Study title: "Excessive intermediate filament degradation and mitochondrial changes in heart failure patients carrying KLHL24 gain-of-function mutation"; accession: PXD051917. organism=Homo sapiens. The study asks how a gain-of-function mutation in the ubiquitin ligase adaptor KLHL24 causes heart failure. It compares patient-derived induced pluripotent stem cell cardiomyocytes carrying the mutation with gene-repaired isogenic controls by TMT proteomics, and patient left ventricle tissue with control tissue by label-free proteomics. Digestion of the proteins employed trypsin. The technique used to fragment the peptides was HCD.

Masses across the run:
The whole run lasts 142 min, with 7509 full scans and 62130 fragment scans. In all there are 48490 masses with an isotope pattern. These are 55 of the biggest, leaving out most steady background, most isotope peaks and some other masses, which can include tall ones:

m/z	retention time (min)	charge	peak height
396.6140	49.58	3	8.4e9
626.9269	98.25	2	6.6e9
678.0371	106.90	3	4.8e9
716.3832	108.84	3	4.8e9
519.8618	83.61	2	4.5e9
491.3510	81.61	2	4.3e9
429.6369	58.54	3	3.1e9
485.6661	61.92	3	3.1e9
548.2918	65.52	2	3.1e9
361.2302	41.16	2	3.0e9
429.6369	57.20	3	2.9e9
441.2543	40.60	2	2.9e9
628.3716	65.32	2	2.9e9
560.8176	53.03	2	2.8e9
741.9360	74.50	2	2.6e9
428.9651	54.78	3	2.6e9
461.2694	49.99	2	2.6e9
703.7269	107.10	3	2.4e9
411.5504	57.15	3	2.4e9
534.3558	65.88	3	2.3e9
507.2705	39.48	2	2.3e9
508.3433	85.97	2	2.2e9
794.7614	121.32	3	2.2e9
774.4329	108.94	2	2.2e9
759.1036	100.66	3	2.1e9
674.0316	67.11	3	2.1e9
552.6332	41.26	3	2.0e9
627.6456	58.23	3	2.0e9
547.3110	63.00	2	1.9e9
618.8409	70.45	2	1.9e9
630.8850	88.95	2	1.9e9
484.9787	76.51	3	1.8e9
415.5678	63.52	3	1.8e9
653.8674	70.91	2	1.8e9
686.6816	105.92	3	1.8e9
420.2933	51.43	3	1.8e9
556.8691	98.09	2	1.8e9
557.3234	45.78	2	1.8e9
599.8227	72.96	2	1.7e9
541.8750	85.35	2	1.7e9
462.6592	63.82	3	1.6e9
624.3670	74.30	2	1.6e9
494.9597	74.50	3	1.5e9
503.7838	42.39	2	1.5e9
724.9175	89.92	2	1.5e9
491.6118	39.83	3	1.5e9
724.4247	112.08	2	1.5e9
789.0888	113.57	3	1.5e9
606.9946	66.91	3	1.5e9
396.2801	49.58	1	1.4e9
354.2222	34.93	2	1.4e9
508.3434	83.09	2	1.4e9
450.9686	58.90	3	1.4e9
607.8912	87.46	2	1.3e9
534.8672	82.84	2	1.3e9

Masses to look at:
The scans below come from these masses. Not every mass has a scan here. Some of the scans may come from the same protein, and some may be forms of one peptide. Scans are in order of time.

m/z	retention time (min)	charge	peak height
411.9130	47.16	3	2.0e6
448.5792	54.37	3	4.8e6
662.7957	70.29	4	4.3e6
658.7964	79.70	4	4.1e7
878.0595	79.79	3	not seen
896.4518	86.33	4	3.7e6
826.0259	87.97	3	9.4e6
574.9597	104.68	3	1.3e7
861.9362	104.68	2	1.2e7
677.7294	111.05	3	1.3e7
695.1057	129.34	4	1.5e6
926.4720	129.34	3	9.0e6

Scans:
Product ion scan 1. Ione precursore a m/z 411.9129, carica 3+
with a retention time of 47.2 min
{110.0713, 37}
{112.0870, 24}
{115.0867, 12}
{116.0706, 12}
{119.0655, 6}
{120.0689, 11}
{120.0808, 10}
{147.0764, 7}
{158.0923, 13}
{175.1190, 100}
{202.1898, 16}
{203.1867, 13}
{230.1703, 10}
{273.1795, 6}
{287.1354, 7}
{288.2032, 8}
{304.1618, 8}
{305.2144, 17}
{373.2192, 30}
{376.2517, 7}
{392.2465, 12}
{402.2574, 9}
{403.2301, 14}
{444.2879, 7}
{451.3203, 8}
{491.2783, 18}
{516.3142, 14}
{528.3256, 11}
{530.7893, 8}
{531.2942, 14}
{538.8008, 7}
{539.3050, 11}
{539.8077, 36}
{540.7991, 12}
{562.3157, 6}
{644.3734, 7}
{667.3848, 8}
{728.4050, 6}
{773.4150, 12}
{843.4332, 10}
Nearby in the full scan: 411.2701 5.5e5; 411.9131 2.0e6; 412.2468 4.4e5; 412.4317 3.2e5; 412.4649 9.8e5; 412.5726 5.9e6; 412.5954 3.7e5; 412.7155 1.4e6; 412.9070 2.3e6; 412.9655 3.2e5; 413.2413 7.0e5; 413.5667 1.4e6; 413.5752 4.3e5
Fragment ions:
* 112.09 = immonium R-NH3
* 158.09 = y1-NH3
* 175.12 = y1
* 287.14 = y2-NH3
* 304.16 = y2
* 305.21 = whole tag
* 403.23 = y3
* 516.31 = y4
* 644.37 = y5
* 773.42 = y6
ID: [TMTpro]-REQLVER (0.99)
Source protein: DISP complex protein LRCH3 (LRCH3, Q96II8)

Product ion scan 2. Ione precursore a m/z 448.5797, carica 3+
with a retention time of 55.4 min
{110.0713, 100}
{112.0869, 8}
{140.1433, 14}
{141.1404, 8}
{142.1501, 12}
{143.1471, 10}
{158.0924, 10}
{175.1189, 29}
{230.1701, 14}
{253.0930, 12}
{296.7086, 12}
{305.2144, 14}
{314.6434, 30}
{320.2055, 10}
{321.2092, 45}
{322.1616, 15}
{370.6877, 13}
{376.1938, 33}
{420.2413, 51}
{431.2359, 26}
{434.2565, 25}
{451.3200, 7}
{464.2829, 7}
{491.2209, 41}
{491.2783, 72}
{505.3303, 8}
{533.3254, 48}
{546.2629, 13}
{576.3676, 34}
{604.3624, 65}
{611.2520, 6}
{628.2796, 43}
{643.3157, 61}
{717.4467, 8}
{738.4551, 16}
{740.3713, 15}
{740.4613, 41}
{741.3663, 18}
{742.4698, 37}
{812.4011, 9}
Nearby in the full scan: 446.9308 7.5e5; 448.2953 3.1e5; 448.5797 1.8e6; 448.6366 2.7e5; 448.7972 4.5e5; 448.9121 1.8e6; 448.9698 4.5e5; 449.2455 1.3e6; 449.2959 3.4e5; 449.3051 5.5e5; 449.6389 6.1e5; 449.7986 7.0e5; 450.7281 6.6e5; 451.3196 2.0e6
Fragment ions:
* 112.09 = immonium R-NH3
* 158.09 = y1-NH3
* 175.12 = y1
* 305.21 = whole tag
* 322.16 = y5++
* 370.69 = y6++
* 431.24 = y3
* 434.26 = b1
* 491.28 = b2
* 546.26 = y4
* 576.37 = a3
* 604.36 = b3
* 643.32 = y5
* 740.37 = y6
ID: [TMTpro]-EGIPPDQQR (0.99)
Source protein: Ubiquitin-ribosomal protein eS31 fusion protein (RPS27A, P62979) (or a close relative)

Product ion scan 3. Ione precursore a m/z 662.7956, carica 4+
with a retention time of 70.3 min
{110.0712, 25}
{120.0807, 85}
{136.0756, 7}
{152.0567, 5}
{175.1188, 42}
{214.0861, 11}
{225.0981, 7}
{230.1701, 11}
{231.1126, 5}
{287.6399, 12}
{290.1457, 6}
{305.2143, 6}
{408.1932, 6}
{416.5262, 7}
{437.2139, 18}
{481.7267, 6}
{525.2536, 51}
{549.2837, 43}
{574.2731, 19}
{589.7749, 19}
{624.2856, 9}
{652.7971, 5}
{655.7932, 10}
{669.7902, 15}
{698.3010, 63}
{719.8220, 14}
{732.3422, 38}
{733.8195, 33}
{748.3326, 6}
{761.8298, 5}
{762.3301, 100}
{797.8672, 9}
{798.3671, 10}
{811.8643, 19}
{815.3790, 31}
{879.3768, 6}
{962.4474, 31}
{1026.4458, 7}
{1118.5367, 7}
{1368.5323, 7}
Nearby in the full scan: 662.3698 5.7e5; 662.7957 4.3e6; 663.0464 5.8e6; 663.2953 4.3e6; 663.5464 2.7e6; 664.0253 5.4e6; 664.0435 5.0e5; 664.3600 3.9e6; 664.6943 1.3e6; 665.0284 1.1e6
Fragment ions:
* 110.07 = immonium H
* 120.08 = immonium F
* 175.12 = y1
* 225.10 = internal SH
* 287.64 = y4++
* 290.15 = y2
* 305.21 = whole tag
* 437.21 = y3
* 525.25 = b6++
* 574.27 = y4
* 589.77 = b7++
* 669.79 = b8++
* 698.30 = b9++
* 732.34 = y6
* 733.82 = b10++
* 762.33 = b11++
* 811.86 = b12++
* 815.38 = y7-CH4SO
* 879.38 = y7
* 962.45 = y8-CH4SO
* 1026.45 = y8
* 1118.54 = y10-CH4SO
ID: [TMTpro]-REC[Carbamidomethyl]PSDEC[Carbamidomethyl]GAGVFM[Oxidation]ASHFDR (0.99)
Source protein: Ubiquitin-ribosomal protein eS31 fusion protein (RPS27A, P62979)

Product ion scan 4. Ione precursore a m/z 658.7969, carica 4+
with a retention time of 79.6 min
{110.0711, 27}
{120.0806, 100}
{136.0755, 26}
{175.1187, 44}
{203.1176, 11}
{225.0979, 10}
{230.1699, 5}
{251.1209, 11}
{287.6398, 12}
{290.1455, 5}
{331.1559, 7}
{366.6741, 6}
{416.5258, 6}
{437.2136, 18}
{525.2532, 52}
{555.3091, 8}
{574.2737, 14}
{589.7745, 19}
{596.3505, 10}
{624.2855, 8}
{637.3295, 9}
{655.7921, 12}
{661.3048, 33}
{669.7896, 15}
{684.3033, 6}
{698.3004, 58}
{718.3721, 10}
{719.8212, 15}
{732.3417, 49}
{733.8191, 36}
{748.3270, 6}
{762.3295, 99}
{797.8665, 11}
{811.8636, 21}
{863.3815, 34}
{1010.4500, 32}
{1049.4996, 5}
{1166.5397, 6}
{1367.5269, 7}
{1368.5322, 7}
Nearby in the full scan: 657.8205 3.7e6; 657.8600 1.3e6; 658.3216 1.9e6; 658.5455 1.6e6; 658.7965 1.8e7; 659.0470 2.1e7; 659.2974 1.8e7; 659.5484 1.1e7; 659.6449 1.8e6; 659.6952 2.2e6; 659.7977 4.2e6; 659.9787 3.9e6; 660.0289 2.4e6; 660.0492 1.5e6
Relative to scan 3, the neutral mass is about 15.99 Da lighter. Recurring here: that scan's b11++, b12++, y1, y2, y3, y4, y4++ and y6. Shifted by that mass: scan 3's y7 to 863.38, y8 to 1010.45.
Fragment ions:
* 110.07 = immonium H
* 120.08 = immonium F
* 175.12 = y1
* 225.10 = internal SH
* 287.64 = y4++
* 290.15 = y2
* 331.16 = y5++
* 366.67 = y6++
* 437.21 = y3
* 525.25 = b6++
* 574.27 = y4
* 589.77 = b7++
* 661.30 = y5
* 669.79 = b8++
* 698.30 = b9++
* 732.34 = y6
* 733.82 = b10++
* 762.33 = b11++
* 811.86 = b12++
* 863.38 = y7
* 1010.45 = y8
* 1049.50 = b6
* 1166.54 = y10
ID: [TMTpro]-REC[Carbamidomethyl]PSDEC[Carbamidomethyl]GAGVFMASHFDR (0.99)
Source protein: Ubiquitin-ribosomal protein eS31 fusion protein (RPS27A, P62979)

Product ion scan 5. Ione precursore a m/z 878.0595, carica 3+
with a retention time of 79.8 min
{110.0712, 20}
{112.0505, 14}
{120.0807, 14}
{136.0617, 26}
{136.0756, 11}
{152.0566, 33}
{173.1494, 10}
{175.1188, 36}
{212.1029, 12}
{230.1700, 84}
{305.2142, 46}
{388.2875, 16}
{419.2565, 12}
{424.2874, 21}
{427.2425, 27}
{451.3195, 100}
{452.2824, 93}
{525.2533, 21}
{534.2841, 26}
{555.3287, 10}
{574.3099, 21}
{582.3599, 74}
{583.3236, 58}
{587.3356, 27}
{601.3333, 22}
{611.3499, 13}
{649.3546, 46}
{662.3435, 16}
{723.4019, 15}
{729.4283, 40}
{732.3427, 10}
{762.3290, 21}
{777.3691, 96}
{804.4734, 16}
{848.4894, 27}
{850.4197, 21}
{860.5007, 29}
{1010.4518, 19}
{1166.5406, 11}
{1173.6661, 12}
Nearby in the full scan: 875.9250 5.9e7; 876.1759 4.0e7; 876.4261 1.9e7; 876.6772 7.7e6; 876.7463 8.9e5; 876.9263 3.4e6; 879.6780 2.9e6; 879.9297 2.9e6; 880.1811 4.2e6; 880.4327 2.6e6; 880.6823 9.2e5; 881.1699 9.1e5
The same neutral mass as scan 4, in a different charge state and at about the same time. The peaks in common include scan 4's b6++, b11++, y1, y6, y8 and y10.
Fragment ions:
* 110.07 = immonium H
* 120.08 = immonium F
* 175.12 = y1
* 305.21 = whole tag
* 525.25 = b6++
* 732.34 = y6
* 762.33 = b11++
* 1010.45 = y8
* 1166.54 = y10
ID: [TMTpro]-REC[Carbamidomethyl]PSDEC[Carbamidomethyl]GAGVFMASHFDR (0.90)
Source protein: Ubiquitin-ribosomal protein eS31 fusion protein (RPS27A, P62979)

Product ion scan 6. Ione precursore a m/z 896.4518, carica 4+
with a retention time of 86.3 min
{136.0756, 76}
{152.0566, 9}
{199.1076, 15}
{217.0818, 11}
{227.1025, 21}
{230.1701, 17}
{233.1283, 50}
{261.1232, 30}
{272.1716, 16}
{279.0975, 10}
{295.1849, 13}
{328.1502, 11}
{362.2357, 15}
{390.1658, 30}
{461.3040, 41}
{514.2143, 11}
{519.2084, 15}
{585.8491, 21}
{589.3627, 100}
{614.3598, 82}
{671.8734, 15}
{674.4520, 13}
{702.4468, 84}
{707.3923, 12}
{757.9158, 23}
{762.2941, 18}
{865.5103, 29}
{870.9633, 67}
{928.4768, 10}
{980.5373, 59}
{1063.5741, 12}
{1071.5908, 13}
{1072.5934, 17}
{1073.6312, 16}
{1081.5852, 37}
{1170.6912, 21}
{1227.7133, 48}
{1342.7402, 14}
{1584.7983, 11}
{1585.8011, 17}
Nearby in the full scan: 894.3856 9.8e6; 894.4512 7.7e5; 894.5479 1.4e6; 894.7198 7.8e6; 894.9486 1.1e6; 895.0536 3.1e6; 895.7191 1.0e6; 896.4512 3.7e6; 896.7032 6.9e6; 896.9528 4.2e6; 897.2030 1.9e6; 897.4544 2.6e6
Fragment ions:
* 136.08 = immonium Y
* 199.11 = internal TP
* 217.08 = internal DT
* 227.10 = internal PE
* 233.13 = internal PY-CO
* 261.12 = internal PY
* 272.17 = y2
* 279.10 = internal YD
* 328.15 = internal PET
* 362.24 = b1
* 390.17 = internal PYE
* 461.30 = b2
* 514.21 = internal PETAD
* 519.21 = internal PYEE
* 585.85 = y8++
* 589.36 = b3
* 614.36 = y9++
* 671.87 = y10++
* 674.45 = a4
* 702.45 = b4
* 707.39 = y11++
* 757.92 = y12++
* 762.29 = internal PYEEQD
* 865.51 = b5
* 870.96 = y14++
* 928.48 = y15++
* 980.54 = b6
* 1063.57 = b7-H2O
* 1073.63 = y7
* 1081.59 = b7
* 1170.69 = y8
* 1227.71 = y9
* 1342.74 = y10
ID: [TMTpro]-GVQLYDTPYEEQDPETADGPPSGQK[TMTpro]PR (0.99)
Source protein: SH2 domain-containing adapter protein D (SHD, Q96IW2)

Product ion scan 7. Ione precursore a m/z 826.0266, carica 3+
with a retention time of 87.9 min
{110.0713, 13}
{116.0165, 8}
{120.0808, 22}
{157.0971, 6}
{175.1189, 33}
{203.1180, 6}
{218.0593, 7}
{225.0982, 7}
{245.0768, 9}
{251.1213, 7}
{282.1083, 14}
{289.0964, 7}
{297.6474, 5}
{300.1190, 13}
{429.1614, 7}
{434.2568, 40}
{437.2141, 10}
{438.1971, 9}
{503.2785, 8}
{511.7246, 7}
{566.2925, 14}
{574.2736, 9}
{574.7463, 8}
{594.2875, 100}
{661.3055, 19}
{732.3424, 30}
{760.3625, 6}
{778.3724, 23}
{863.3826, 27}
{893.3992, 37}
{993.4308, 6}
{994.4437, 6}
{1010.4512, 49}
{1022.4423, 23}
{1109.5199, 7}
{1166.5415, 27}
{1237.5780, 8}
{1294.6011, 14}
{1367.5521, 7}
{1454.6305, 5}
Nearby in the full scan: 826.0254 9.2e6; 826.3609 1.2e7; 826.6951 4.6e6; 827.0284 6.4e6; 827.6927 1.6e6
Compared with scan 5, the neutral mass is about 156.10 Da lighter. Recurring here: scan 5's y1, y6, y8 and y10.
Fragment ions:
* 110.07 = immonium H
* 120.08 = immonium F
* 157.10 = internal GV
* 175.12 = y1
* 218.06 = internal C[Carbamidomethyl]G
* 225.10 = internal SH
* 245.08 = internal DE
* 282.11 = internal PSD-H2O
* 289.10 = internal C[Carbamidomethyl]GA
* 300.12 = internal PSD
* 429.16 = internal PSDE
* 434.26 = b1
* 437.21 = y3
* 566.29 = a2
* 574.27 = y4
* 594.29 = b2
* 661.31 = y5
* 732.34 = y6
* 760.36 = b4-H2O
* 778.37 = b4
* 863.38 = y7
* 893.40 = b5
* 993.43 = y8-NH3
* 994.44 = a6
* 1010.45 = y8
* 1022.44 = b6
* 1109.52 = y9
* 1166.54 = y10
* 1237.58 = y11
* 1294.60 = y12
* 1367.55 = b10
* 1454.63 = y13
ID: [TMTpro]-EC[Carbamidomethyl]PSDEC[Carbamidomethyl]GAGVFMASHFDR (0.99)
Source protein: Ubiquitin-ribosomal protein eS31 fusion protein (RPS27A, P62979)

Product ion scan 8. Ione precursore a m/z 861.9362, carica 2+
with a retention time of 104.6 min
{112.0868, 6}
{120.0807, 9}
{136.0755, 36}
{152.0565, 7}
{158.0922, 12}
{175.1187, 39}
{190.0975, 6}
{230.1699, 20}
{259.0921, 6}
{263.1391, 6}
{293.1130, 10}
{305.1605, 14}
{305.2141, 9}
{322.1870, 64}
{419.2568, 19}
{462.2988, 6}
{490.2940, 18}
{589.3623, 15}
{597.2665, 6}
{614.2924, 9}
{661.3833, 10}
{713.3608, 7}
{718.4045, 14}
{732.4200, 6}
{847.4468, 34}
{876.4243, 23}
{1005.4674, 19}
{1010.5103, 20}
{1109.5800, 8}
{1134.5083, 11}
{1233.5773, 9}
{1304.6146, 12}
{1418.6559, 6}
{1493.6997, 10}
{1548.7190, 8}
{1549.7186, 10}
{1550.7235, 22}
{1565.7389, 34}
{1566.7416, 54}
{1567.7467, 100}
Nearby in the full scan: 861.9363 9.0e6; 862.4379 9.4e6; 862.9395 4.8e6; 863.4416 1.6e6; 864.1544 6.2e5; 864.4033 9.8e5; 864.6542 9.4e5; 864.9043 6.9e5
Fragment ions:
* 112.09 = immonium R-NH3
* 120.08 = immonium F
* 136.08 = immonium Y
* 158.09 = y1-NH3
* 175.12 = y1
* 259.09 = internal EE
* 263.14 = internal YV
* 293.11 = internal EY
* 305.16 = y2-NH3
* 305.21 = whole tag
* 322.19 = y2
* 419.26 = b1
* 462.30 = a2
* 490.29 = b2
* 589.36 = b3
* 597.27 = y4-NH3
* 614.29 = y4
* 713.36 = y5
* 718.40 = b4
* 847.45 = b5
* 876.42 = y6
* 1005.47 = y7
* 1010.51 = b6
* 1109.58 = b7
* 1134.51 = y8
* 1233.58 = y9
* 1304.61 = y10
ID: [TMTpro]-NAVEEYVYEFR (0.99)
Source protein: Heat shock protein 105 kDa (HSPH1, Q92598)

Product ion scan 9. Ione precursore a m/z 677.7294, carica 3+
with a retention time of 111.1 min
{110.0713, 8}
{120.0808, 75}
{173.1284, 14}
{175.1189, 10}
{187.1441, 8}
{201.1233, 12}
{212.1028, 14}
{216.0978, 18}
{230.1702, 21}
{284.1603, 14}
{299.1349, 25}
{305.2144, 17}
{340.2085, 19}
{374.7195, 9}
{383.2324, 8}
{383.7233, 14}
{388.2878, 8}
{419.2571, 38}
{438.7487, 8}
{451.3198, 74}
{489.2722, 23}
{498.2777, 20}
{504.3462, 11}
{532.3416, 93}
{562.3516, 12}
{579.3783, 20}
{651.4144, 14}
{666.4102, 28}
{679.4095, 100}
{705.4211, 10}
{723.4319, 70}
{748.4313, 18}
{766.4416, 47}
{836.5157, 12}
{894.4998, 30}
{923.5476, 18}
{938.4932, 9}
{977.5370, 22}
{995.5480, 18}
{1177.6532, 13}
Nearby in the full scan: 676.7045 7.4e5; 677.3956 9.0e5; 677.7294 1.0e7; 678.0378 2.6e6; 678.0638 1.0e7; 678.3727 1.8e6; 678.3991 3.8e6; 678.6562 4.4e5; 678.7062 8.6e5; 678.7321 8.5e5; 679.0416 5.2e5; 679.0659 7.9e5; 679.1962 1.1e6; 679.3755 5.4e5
Fragment ions:
* 120.08 = immonium F
* 173.13 = internal LS-CO
* 201.12 = internal LS
* 216.10 = internal SQ
* 305.21 = whole tag
* 419.26 = b1
* 451.32 = y1
* 504.35 = a2
* 532.34 = b2
* 562.35 = y2-NH3
* 579.38 = y2
* 651.41 = a3
* 666.41 = y3
* 679.41 = b3
* 705.42 = y4-H2O
* 723.43 = y4
* 748.43 = b4-H2O
* 766.44 = b4
* 836.52 = y5
* 894.50 = b5
* 923.55 = y6
* 977.54 = b6-H2O
* 995.55 = b6
* 1177.65 = b8-H2O
ID: [TMTpro]-NLFSQTLSLGSQK[TMTpro] (0.99)
Source protein: NAD-dependent protein deacetylase sirtuin-2 (SIRT2, Q8IXJ6)

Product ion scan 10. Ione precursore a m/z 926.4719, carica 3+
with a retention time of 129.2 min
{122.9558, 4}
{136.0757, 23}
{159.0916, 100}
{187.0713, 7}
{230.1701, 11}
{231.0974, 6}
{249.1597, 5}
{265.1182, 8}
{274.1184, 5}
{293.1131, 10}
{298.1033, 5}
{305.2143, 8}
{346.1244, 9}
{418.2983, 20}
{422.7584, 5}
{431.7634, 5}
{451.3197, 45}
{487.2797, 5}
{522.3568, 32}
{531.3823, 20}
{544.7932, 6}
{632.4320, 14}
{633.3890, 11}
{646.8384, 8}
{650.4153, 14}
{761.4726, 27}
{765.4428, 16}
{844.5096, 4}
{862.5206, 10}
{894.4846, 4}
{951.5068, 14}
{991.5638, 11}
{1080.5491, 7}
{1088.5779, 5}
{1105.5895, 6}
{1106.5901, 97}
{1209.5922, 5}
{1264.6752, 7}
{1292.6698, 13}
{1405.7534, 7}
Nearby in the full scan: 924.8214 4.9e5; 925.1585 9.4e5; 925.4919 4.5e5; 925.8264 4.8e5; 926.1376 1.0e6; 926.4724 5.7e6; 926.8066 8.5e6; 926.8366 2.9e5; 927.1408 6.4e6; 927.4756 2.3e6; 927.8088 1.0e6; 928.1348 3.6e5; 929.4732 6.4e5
Fragment ions:
* 136.08 = immonium Y
* 159.09 = immonium W
* 187.07 = internal EG
* 231.10 = internal TE
* 265.12 = internal YE-CO
* 293.11 = internal YE
* 305.21 = whole tag
* 346.12 = internal TED
* 418.30 = b1
* 451.32 = y1
* 522.36 = y2
* 531.38 = b2
* 632.43 = b3
* 633.39 = y3-NH3
* 650.42 = y3
* 761.47 = b4
* 765.44 = y4
* 844.51 = b5-H2O
* 862.52 = b5
* 894.48 = y5
* 951.51 = y6
* 991.56 = b6
* 1080.55 = y7
* 1088.58 = b7-H2O
* 1106.59 = b7
* 1209.59 = y8
* 1264.68 = a8
* 1292.67 = b8
* 1405.75 = b9
ID: [TMTpro]-LLTETEDWLYEEGEDQAK[TMTpro] (0.99)
Source protein: Heat shock protein 105 kDa (HSPH1, Q92598)

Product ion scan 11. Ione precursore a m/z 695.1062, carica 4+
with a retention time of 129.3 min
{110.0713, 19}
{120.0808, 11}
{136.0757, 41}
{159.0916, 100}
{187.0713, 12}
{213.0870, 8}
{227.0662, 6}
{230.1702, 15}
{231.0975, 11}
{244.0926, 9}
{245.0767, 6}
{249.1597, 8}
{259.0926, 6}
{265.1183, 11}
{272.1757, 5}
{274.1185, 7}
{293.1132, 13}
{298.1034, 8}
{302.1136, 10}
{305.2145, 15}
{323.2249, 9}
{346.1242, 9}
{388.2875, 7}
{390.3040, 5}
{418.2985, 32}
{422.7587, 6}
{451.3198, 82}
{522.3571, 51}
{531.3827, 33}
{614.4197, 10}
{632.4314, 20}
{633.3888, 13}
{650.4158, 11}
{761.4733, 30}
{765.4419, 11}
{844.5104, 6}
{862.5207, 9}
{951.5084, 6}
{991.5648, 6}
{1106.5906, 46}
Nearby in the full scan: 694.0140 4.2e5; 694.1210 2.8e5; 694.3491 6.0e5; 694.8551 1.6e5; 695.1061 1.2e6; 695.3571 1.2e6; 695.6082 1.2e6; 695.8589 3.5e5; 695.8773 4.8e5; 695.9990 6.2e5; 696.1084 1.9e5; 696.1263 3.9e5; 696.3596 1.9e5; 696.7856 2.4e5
The same neutral mass as scan 10, in a different charge state and at about the same time. Shared peaks include that scan's b5, b6, b7, y1, y2, y3, y4 and y6.
Fragment ions:
* 136.08 = immonium Y
* 159.09 = immonium W
* 187.07 = internal EG
* 213.09 = internal TE-H2O
* 227.07 = internal ED-H2O
* 231.10 = internal TE
* 244.09 = internal DQ
* 245.08 = internal ED
* 259.09 = internal EE
* 265.12 = internal YE-CO
* 274.12 = internal DW-CO
* 293.11 = internal YE
* 302.11 = internal DW
* 305.21 = whole tag
* 346.12 = internal TED
* 390.30 = a1
* 418.30 = b1
* 451.32 = y1
* 522.36 = y2
* 531.38 = b2
* 614.42 = b3-H2O
* 632.43 = b3
* 633.39 = y3-NH3
* 650.42 = y3
* 761.47 = b4
* 765.44 = y4
* 844.51 = b5-H2O
* 862.52 = b5
* 951.51 = y6
* 991.56 = b6
* 1106.59 = b7
ID: [TMTpro]-LLTETEDWLYEEGEDQAK[TMTpro] (0.99)
Source protein: Heat shock protein 105 kDa (HSPH1, Q92598)

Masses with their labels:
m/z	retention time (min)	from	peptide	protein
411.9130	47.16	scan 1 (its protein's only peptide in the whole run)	[TMTpro]-REQLVER	LRCH3 (rests on one peptide)
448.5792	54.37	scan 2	[TMTpro]-EGIPPDQQR	RPS27A (or a close relative)
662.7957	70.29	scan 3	[TMTpro]-REC[Carbamidomethyl]PSDEC[Carbamidomethyl]GAGVFM[Oxidation]ASHFDR	RPS27A
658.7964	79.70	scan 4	[TMTpro]-REC[Carbamidomethyl]PSDEC[Carbamidomethyl]GAGVFMASHFDR	RPS27A
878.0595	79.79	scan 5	[TMTpro]-REC[Carbamidomethyl]PSDEC[Carbamidomethyl]GAGVFMASHFDR	RPS27A
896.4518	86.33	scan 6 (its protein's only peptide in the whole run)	[TMTpro]-GVQLYDTPYEEQDPETADGPPSGQK[TMTpro]PR	SHD (rests on one peptide)
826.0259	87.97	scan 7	[TMTpro]-EC[Carbamidomethyl]PSDEC[Carbamidomethyl]GAGVFMASHFDR	RPS27A
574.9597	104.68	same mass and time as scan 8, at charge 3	[TMTpro]-NAVEEYVYEFR	HSPH1
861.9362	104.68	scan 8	[TMTpro]-NAVEEYVYEFR	HSPH1
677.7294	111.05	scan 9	[TMTpro]-NLFSQTLSLGSQK[TMTpro]	SIRT2
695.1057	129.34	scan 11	[TMTpro]-LLTETEDWLYEEGEDQAK[TMTpro]	HSPH1
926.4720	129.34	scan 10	[TMTpro]-LLTETEDWLYEEGEDQAK[TMTpro]	HSPH1

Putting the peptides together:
- Scans 2, 3, 4, 5 and 7: 3 peptides of Ubiquitin-ribosomal protein eS31 fusion protein (RPS27A, P62979). These scans cover residues 34-42 and 119-138 of its 156 residues. 1 of the peptides could also come from a close relative.
- Scans 8, 10 and 11: 2 peptides of Heat shock protein 105 kDa (HSPH1, Q92598). These scans cover residues 636-646 and 668-685 of its 858 residues.